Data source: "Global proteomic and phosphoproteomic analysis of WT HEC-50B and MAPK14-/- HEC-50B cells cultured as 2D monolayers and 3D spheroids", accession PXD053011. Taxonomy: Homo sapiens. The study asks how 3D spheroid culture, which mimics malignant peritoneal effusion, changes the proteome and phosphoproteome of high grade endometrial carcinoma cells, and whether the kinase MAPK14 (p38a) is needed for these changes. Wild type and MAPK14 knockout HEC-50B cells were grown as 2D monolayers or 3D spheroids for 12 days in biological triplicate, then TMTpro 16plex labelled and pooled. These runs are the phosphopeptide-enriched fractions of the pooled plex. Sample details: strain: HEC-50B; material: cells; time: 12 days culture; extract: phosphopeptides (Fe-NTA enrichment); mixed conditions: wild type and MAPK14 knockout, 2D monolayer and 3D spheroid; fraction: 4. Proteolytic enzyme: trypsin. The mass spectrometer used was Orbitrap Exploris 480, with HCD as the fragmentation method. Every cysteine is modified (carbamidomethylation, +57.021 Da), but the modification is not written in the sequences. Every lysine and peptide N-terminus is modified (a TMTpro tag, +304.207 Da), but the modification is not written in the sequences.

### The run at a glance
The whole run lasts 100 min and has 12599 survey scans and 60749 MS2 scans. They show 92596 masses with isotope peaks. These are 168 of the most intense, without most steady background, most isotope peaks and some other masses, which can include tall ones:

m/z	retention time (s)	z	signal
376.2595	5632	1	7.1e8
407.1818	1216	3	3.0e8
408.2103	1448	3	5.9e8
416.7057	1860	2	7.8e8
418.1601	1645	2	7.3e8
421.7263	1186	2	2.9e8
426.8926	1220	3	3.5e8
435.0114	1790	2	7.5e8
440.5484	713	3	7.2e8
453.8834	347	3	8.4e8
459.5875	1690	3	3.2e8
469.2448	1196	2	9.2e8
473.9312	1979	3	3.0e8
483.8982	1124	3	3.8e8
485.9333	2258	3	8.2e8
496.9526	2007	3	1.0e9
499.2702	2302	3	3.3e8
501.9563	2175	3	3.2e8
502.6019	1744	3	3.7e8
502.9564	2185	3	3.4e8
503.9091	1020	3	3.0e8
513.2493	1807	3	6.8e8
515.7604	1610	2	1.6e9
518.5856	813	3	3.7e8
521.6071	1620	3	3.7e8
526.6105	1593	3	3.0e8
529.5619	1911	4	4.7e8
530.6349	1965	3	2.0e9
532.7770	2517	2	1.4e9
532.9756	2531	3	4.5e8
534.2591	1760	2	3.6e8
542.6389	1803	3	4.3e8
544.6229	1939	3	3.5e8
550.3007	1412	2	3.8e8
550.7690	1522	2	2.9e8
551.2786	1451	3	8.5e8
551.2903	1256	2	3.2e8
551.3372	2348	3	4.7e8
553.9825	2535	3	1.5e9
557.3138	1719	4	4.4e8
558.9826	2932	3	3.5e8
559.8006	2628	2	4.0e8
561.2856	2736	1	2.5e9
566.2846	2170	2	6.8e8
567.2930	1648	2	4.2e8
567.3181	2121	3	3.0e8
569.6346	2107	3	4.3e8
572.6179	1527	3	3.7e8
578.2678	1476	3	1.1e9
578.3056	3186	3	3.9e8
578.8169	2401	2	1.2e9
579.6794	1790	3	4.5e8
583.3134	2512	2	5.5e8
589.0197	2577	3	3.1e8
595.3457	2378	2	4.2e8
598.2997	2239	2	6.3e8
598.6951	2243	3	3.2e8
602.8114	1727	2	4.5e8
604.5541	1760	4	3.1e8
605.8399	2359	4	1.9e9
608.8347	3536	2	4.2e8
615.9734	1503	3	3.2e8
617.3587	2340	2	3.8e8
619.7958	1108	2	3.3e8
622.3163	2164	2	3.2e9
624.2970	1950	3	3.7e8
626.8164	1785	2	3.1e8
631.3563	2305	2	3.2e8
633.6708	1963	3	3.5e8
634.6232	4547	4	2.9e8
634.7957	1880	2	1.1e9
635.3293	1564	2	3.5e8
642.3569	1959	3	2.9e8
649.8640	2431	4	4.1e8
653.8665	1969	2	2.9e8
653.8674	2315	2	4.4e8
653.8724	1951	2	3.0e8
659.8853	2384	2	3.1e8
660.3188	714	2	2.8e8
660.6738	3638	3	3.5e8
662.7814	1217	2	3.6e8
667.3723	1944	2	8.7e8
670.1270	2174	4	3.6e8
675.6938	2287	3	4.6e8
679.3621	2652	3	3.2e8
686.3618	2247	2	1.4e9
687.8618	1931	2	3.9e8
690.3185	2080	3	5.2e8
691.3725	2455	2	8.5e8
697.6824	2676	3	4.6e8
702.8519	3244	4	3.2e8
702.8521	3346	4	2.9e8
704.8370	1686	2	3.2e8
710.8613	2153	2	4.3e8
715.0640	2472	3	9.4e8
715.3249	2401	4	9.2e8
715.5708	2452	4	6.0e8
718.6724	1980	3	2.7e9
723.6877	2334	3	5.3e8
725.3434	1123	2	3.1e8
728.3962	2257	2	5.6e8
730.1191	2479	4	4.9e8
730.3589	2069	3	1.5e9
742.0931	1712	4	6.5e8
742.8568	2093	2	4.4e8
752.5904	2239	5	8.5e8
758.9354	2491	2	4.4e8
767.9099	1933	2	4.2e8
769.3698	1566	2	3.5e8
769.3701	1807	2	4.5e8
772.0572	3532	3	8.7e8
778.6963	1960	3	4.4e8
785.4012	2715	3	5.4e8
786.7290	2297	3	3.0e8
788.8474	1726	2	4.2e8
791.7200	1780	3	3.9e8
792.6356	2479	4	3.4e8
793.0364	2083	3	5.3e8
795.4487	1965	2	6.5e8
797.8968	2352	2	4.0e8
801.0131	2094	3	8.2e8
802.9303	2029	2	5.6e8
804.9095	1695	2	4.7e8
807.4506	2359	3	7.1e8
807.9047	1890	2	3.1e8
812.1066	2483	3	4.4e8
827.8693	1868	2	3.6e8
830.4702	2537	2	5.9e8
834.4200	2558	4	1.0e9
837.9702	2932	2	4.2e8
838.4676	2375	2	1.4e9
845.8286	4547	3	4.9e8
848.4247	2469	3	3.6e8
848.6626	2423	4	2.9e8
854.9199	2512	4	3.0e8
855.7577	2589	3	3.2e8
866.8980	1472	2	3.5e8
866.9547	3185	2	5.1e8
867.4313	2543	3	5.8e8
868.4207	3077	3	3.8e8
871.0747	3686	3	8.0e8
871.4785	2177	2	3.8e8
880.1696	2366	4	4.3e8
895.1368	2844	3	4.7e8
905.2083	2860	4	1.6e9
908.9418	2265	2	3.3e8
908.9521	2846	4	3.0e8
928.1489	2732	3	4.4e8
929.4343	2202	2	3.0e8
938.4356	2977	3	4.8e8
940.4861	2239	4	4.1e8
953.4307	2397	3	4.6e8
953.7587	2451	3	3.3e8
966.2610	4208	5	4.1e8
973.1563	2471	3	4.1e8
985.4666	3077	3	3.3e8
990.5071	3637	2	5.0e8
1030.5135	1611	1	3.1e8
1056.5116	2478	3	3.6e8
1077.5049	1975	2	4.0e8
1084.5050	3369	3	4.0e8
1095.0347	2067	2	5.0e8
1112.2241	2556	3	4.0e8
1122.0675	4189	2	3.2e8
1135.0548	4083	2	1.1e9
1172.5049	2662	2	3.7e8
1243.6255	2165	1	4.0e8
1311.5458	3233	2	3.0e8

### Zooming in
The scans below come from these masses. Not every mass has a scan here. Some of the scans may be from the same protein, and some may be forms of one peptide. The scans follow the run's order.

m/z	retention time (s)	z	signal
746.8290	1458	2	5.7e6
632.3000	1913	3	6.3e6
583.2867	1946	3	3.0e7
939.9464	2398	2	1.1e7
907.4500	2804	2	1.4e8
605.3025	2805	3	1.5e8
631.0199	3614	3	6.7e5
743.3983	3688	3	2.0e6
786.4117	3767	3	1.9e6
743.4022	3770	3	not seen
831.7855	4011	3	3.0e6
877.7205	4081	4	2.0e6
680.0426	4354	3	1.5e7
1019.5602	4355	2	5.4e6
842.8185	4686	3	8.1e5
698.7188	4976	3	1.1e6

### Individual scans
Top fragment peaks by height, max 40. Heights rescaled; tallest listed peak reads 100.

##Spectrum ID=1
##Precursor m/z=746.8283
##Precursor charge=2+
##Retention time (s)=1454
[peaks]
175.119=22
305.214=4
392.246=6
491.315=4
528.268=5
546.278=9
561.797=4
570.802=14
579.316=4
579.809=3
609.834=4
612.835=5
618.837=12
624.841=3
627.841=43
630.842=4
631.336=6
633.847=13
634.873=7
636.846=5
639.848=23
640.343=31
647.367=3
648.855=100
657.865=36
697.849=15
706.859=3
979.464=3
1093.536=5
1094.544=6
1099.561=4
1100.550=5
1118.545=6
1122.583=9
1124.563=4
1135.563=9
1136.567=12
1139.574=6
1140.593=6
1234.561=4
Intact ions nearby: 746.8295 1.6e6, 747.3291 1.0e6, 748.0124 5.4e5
Call: SVS[Phospho]SSS[Phospho]YRR - 0.20; alternatively SVS[Phospho]SS[Phospho]SYRR - 0.15; alternatively SVSS[Phospho]SS[Phospho]YRR - 0.10; alternatively SVSS[Phospho]S[Phospho]SYRR - 0.10; alternatively anything else - 0.45
Protein: Vimentin (VIM, P08670), if the peptide is right
Annotated peaks under the best match: 175.119 y1, 392.246 b1, 491.315 b2, 647.367 b4-98, 697.849 parent-98(2+), 305.214 intact tag

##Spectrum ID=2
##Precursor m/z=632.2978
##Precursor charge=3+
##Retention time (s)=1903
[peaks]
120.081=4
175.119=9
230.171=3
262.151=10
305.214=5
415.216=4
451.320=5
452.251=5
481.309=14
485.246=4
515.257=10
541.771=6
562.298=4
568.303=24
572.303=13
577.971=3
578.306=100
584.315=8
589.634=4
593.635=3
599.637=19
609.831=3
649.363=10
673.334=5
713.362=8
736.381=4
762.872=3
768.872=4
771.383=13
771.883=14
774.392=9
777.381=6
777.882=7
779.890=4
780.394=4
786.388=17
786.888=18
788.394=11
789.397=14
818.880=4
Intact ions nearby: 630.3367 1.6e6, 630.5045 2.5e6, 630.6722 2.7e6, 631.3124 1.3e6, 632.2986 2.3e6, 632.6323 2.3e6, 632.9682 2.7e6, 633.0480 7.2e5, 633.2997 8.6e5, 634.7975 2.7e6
Call: M[Oxidation]FGGPGTASRPSS[Phospho]SR - 0.45; alternatively M[Oxidation]FGGPGTASRPS[Phospho]SSR - 0.25; alternatively M[Oxidation]FGGPGTAS[Phospho]RPSSSR - 0.15; alternatively M[Oxidation]FGGPGTASRPSSS[Phospho]R - 0.05
Protein: Vimentin (VIM, P08670)
Annotated peaks under the best match: 175.119 y1, 262.151 y2, 452.251 b1, 713.362 b4, 515.257 y5-98, 415.216 y8-98(2+), 673.334 y14-98(2+), 649.363 b4-64, 599.637 parent-98(3+), 120.081 imm(F), 305.214 intact tag

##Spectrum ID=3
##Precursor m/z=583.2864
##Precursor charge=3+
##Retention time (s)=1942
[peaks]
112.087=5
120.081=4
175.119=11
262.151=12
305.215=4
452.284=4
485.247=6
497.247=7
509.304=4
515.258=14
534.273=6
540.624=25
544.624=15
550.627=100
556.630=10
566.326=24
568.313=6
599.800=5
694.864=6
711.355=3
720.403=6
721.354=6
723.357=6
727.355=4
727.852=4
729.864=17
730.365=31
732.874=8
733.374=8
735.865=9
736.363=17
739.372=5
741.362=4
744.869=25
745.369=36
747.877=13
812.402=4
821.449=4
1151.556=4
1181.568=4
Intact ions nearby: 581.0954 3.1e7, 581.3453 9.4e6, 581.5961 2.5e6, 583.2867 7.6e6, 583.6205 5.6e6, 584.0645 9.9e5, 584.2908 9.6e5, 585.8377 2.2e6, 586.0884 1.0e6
Call: FGGPGTASRPSS[Phospho]SR - 0.80; alternatively FGGPGTASRPS[Phospho]SSR - 0.15
Protein: Vimentin (VIM, P08670)
Annotated peaks under the best match: 175.119 y1, 262.151 y2, 452.284 b1, 509.304 b2, 566.326 b3, 720.403 b5, 821.449 b6, 568.313 b9(2+), 515.258 y5-98, 599.800 y13-98(2+), 694.864 b12-98(2+), 550.627 parent-98(3+), 112.087 imm(R-17), 120.081 imm(F), 305.215 intact tag

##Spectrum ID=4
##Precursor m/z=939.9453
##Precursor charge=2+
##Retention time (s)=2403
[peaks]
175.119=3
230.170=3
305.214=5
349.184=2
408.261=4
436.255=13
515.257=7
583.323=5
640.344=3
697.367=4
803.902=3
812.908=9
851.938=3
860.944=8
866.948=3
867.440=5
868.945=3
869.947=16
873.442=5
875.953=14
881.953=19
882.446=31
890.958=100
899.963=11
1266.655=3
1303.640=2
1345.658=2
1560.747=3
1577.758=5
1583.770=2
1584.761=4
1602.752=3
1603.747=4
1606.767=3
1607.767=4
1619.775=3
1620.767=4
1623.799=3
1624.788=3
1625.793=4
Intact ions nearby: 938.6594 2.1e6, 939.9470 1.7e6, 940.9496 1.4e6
Call: MFGGPGTASRPS[Phospho]SSR - 0.80; alternatively MFGGPGTASRPSSS[Phospho]R - 0.10; alternatively MFGGPGTASRPSS[Phospho]SR - 0.05
Protein: Vimentin (VIM, P08670)
Annotated peaks under the best match: 175.119 y1, 349.184 y3, 436.255 b1, 583.323 b2, 640.344 b3, 697.367 b4, 1266.655 b10, 515.257 y5-98, 1345.658 y14-98, 803.902 b14-98(2+), 408.261 a1, 890.958 parent-98(2+), 305.214 intact tag

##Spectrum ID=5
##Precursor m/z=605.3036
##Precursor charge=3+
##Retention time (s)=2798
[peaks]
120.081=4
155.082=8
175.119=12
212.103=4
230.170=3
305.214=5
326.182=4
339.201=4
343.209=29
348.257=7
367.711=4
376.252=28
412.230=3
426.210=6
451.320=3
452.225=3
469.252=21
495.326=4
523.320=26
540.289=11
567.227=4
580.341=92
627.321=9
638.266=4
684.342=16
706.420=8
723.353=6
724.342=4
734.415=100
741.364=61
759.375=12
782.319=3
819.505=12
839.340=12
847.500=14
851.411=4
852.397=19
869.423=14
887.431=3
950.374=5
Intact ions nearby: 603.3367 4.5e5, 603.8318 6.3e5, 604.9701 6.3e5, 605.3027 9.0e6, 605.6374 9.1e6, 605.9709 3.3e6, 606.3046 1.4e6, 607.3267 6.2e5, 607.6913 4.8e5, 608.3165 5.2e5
Call: AFGPGLQGGSAGS[Phospho]PAR - 0.99
Protein: Filamin-A (FLNA, P21333)
Annotated peaks: 175.119 y1, 343.209 y3, 567.227 y5, 638.266 y6, 782.319 y8, 839.340 y9, 376.252 b1, 523.320 b2, 580.341 b3, 734.415 b5, 847.500 b6, 326.182 y3-17, 412.230 y4-98, 469.252 y5-98, 540.289 y6-98, 627.321 y7-98, 684.342 y8-98, 741.364 y9-98, 869.423 y10-98, 950.374 y10-17, 348.257 a1, 495.326 a2, 706.420 a5, 819.505 a6, 155.082 internal-GP, 212.103 internal-GPG, 120.081 imm(F), 305.214 intact tag

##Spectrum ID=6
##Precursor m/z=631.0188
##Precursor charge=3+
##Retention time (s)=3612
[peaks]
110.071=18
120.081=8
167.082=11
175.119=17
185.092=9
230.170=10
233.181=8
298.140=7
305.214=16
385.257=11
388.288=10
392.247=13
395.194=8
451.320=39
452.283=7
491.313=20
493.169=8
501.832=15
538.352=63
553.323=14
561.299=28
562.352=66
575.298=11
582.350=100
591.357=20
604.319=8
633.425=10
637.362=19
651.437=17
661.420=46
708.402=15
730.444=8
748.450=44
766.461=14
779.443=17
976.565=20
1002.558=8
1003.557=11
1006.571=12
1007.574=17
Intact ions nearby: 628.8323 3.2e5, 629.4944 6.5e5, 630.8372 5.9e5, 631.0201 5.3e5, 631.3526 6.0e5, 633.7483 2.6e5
Call: SVAVSPS[Phospho]LDLSK - 0.90; alternatively SVAVS[Phospho]PSLDLSK - 0.05
Protein: Filamin-A (FLNA, P21333)
Annotated peaks under the best match: 451.320 y1, 538.352 y2, 651.437 y3, 766.461 y4, 392.247 b1, 491.313 b2, 562.352 b3, 661.420 b4, 748.450 b5, 633.425 y3-18, 730.444 b5-18, 167.082 internal-SP-18, 185.092 internal-SP, 493.169 internal-PS[Phospho]LD, 305.214 intact tag

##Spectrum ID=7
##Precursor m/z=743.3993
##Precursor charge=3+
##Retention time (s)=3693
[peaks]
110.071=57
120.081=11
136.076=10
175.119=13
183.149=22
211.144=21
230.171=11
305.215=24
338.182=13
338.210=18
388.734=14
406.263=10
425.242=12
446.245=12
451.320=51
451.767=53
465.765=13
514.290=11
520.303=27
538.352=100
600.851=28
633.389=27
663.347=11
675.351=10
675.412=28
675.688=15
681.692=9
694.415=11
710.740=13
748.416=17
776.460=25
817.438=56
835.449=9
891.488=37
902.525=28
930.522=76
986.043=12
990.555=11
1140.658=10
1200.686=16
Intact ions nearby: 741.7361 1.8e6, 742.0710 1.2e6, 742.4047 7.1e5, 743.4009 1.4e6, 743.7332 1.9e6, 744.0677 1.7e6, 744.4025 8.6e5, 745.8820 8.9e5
Call: TNLDS[Phospho]LPLVDTHSK - 0.99
Protein: Vimentin (VIM, P08670)
Annotated peaks: 451.320 y1, 538.352 y2, 675.412 y3, 338.210 y3(2+), 776.460 y4, 388.734 y4(2+), 891.488 y5, 446.245 y5(2+), 990.555 y6, 1200.686 y8, 600.851 y8(2+), 406.263 b1, 520.303 b2, 633.389 b3, 748.416 b4, 817.438 b5-98, 930.522 b6-98, 1140.658 b8-98, 710.740 parent-98(3+), 183.149 internal-LP-28, 211.144 internal-LP, 425.242 internal-PLVD, 663.347 internal-PLVDTH, 110.071 imm(H), 305.215 intact tag

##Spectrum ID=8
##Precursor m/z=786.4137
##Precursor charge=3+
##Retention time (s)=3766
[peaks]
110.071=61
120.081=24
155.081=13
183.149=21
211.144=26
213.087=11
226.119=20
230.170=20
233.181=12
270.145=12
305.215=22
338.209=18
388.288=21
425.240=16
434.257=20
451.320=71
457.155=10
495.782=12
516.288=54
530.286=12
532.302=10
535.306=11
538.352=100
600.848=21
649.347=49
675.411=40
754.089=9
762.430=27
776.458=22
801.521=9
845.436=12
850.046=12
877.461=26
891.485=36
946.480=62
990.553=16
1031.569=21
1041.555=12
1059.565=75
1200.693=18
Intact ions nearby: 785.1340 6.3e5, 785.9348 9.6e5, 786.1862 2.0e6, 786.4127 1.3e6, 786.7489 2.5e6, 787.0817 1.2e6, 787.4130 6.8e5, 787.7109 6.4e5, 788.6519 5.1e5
Relative to scan 7, the neutral mass is about 129.04 Da heavier. Shared peaks include scan 7's y2, y3, y3(2+), y4, y5, y6, y8 and y8(2+). Moved by the same mass: scan 7's b1 to 535.306 (b2 here), b2 to 649.347 (b3 here), b3 to 762.430 (b4 here), b4 to 877.461 (b5 here).
Call: ETNLDS[Phospho]LPLVDTHSK - 0.99
Protein: Vimentin (VIM, P08670)
Annotated peaks: 451.320 y1, 538.352 y2, 675.411 y3, 338.209 y3(2+), 776.458 y4, 891.485 y5, 990.553 y6, 495.782 y6(2+), 1200.693 y8, 600.848 y8(2+), 434.257 b1, 535.306 b2, 649.347 b3, 762.430 b4, 877.461 b5, 946.480 b6-98, 1059.565 b7-98, 183.149 internal-LP-28, 211.144 internal-LP, 425.240 internal-PLVD, 110.071 imm(H), 305.215 intact tag

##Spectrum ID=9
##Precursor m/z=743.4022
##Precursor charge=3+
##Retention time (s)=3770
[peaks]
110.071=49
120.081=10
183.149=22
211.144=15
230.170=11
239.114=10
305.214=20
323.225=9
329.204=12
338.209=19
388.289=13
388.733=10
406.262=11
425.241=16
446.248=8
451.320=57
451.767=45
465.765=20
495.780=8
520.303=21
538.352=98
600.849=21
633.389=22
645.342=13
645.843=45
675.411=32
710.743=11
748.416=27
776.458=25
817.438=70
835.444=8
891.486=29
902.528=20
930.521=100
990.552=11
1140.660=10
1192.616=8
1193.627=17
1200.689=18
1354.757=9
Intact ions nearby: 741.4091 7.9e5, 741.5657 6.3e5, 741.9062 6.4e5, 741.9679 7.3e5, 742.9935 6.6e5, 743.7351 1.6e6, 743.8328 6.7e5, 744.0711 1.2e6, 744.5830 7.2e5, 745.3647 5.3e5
The same precursor as scan 7. Recurring here: scan 7's y3(2+), y4, y4(2+), y5, y5(2+), y6, y8 and y8(2+).
Call: TNLDS[Phospho]LPLVDTHSK - 0.99
Protein: Vimentin (VIM, P08670)
Annotated peaks: 451.320 y1, 538.352 y2, 675.411 y3, 338.209 y3(2+), 776.458 y4, 388.733 y4(2+), 891.486 y5, 446.248 y5(2+), 990.552 y6, 495.780 y6(2+), 1200.689 y8, 600.849 y8(2+), 406.262 b1, 520.303 b2, 633.389 b3, 748.416 b4, 329.204 y3-18(2+), 817.438 b5-98, 930.521 b6-98, 1140.660 b8-98, 1354.757 b10-98, 710.743 parent-98(3+), 183.149 internal-LP-28, 211.144 internal-LP, 239.114 internal-TH, 425.241 internal-PLVD, 110.071 imm(H), 305.214 intact tag

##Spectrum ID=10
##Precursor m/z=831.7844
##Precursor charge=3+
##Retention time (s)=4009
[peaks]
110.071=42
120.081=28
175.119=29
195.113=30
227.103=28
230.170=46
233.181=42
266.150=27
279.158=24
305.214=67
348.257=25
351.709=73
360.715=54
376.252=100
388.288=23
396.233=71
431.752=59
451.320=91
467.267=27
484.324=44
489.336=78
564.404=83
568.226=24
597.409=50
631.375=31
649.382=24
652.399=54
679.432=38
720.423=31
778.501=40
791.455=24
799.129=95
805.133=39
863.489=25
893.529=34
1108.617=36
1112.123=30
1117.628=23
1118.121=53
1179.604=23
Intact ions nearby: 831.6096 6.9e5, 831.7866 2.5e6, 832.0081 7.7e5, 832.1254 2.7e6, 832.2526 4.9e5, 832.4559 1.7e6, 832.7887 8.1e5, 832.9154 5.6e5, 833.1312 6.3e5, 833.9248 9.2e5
Call: AIYSS[Phospho]FKDDVDLK - 0.55; alternatively AIYS[Phospho]SFKDDVDLK - 0.45
Protein: Kin of IRRE-like protein 1 (KIRREL1, Q96J84)
Annotated peaks under the best match: 451.320 y1, 564.404 y2, 679.432 y3, 778.501 y4, 893.529 y5, 376.252 b1, 489.336 b2, 652.399 b3, 348.257 a1, 799.129 parent-98(3+), 120.081 imm(F), 305.214 intact tag

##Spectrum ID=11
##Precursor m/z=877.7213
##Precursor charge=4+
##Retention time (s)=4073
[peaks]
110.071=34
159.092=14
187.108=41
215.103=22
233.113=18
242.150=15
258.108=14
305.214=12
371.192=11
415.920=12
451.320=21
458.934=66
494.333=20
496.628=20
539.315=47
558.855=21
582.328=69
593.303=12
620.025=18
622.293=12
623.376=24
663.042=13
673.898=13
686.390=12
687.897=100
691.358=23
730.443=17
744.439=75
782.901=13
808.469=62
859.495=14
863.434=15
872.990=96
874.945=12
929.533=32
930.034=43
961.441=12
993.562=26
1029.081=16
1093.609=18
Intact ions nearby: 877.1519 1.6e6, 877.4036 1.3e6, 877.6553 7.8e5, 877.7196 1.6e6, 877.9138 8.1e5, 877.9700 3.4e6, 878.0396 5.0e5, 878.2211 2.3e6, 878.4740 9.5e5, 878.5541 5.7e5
Call: KLHEEEIQELQAQIQEQHVQIDVD - 0.90
Protein: Vimentin (VIM, P08670)
Annotated peaks: 233.113 y2, 494.333 b3(2+), 558.855 b4(2+), 623.376 b5(2+), 415.920 b5(3+), 687.897 b6(2+), 458.934 b6(3+), 744.439 b7(2+), 496.628 b7(3+), 808.469 b8(2+), 539.315 b8(3+), 872.990 b9(2+), 582.328 b9(3+), 929.533 b10(2+), 620.025 b10(3+), 993.562 b11(2+), 1029.081 b12(2+), 686.390 b12(3+), 215.103 y2-18, 242.150 internal-IQ, 258.108 internal-QE, 371.192 internal-EIQ, 110.071 imm(H), 305.214 intact tag, 930.034 b10(2+)+i

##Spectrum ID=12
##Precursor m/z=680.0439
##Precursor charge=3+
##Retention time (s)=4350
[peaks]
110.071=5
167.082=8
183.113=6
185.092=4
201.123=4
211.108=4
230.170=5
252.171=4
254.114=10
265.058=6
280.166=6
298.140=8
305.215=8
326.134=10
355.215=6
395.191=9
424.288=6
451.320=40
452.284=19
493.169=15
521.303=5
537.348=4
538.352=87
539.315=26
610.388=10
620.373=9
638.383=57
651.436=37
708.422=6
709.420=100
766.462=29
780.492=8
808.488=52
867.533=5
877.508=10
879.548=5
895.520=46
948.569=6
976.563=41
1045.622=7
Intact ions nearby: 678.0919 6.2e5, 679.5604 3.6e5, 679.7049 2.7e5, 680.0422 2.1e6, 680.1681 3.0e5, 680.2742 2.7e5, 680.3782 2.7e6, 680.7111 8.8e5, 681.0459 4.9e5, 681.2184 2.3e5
Compared with scan 6, this peptide measures about 147.08 Da heavier. The peaks in common include scan 6's y1, y2, y3 and y4. Moved by the same mass: scan 6's b1 to 539.315 (b2 here), b2 to 638.383 (b3 here), b3 to 709.420 (b4 here), b4 to 808.488 (b5 here), b5 to 895.520 (b6 here).
Call: FSVAVSPS[Phospho]LDLSK - 0.98
Protein: Filamin-A (FLNA, P21333)
Annotated peaks: 451.320 y1, 538.352 y2, 651.436 y3, 766.462 y4, 879.548 y5, 452.284 b1, 539.315 b2, 638.383 b3, 709.420 b4, 808.488 b5, 895.520 b6, 948.569 y6-98, 1045.622 y7-98, 521.303 b2-18, 620.373 b3-18, 877.508 b6-18, 424.288 a1, 610.388 a3, 780.492 a5, 167.082 internal-SP-18, 183.113 internal-LS-18, 185.092 internal-SP, 201.123 internal-LS, 265.058 internal-PS[Phospho], 493.169 internal-PS[Phospho]LD, 305.215 intact tag

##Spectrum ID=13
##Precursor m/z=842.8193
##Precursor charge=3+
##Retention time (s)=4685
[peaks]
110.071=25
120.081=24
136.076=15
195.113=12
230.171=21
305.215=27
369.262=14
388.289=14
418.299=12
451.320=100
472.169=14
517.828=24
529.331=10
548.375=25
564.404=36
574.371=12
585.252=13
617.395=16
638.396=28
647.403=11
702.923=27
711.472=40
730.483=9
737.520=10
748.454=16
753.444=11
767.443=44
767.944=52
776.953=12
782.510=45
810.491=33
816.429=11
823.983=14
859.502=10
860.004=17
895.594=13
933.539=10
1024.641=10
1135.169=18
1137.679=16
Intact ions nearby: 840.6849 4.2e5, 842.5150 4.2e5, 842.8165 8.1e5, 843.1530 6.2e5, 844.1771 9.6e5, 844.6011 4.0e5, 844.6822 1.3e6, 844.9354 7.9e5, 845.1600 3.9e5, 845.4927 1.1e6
Call: KVES[Phospho]LQEEIAFLK - 0.99
Protein: Vimentin (VIM, P08670)
Annotated peaks: 451.320 y1, 564.404 y2, 711.472 y3, 782.510 y4, 895.594 y5, 1024.641 y6, 737.520 b1, 369.262 b1(2+), 816.429 b8(2+), 517.828 b4-98(2+), 574.371 b5-98(2+), 638.396 b6-98(2+), 702.923 b7-98(2+), 767.443 b8-98(2+), 823.983 b9-98(2+), 859.502 b10-98(2+), 120.081 imm(F), 305.215 intact tag, 767.944 b8-98(2+)+i, 860.004 b10-98(2+)+i

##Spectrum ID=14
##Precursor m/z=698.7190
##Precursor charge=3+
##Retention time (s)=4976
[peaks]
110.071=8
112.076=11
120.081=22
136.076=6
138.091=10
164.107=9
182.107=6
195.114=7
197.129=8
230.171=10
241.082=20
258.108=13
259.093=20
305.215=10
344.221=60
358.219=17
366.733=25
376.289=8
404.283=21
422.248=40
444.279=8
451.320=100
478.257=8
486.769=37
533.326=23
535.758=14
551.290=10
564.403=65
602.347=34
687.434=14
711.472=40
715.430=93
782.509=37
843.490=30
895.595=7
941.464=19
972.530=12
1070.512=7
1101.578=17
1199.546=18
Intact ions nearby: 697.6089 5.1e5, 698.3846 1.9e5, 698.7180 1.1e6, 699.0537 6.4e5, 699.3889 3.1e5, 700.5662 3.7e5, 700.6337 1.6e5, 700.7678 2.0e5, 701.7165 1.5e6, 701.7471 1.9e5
Against scan 13, this peptide measures about 432.30 Da lighter. Recurring here: scan 13's y1, y2, y3, y4 and y5.
Call: VES[Phospho]LQEEIAFLK - 0.99
Protein: Vimentin (VIM, P08670)
Annotated peaks: 451.320 y1, 564.403 y2, 711.472 y3, 782.509 y4, 895.595 y5, 404.283 b1, 533.326 b2, 941.464 b5, 1070.512 b6, 1199.546 b7, 602.347 b3-98, 715.430 b4-98, 843.490 b5-98, 972.530 b6-98, 1101.578 b7-98, 376.289 a1, 241.082 internal-EE-18, 258.108 internal-QE, 259.093 internal-EE, 120.081 imm(F), 305.215 intact tag

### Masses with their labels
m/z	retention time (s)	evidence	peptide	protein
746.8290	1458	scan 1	SVS[Phospho]SSS[Phospho]YRR (only a guess)	VIM, if the peptide is right
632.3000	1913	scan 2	M[Oxidation]FGGPGTASRPSS[Phospho]SR (site uncertain)	VIM
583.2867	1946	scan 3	FGGPGTASRPSS[Phospho]SR (site uncertain)	VIM
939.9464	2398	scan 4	MFGGPGTASRPS[Phospho]SSR (site uncertain)	VIM
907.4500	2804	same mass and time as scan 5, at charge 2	AFGPGLQGGSAGS[Phospho]PAR	FLNA
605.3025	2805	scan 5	AFGPGLQGGSAGS[Phospho]PAR	FLNA
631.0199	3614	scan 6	SVAVSPS[Phospho]LDLSK (site uncertain)	FLNA
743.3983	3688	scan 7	TNLDS[Phospho]LPLVDTHSK	VIM
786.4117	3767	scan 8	ETNLDS[Phospho]LPLVDTHSK	VIM
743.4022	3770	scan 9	TNLDS[Phospho]LPLVDTHSK	VIM
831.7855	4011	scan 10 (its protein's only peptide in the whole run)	AIYSS[Phospho]FKDDVDLK (site uncertain)	KIRREL1 (rests on one peptide)
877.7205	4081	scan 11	KLHEEEIQELQAQIQEQHVQIDVD	VIM
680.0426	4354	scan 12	FSVAVSPS[Phospho]LDLSK	FLNA
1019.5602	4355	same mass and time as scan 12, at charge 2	FSVAVSPS[Phospho]LDLSK	FLNA
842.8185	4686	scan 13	KVES[Phospho]LQEEIAFLK	VIM
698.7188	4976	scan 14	VES[Phospho]LQEEIAFLK	VIM

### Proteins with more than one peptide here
- Scans 2, 3, 4, 7, 8, 9, 11, 13 and 14: 7 peptides of Vimentin (VIM, P08670). These scans cover residues 14-28, 223-259 and 425-439 of its 466 residues. Scan 1 may belong here too.
- Scans 5, 6 and 12: 3 peptides of Filamin-A (FLNA, P21333). These scans cover residues 961-973 and 1072-1087 of its 2647 residues.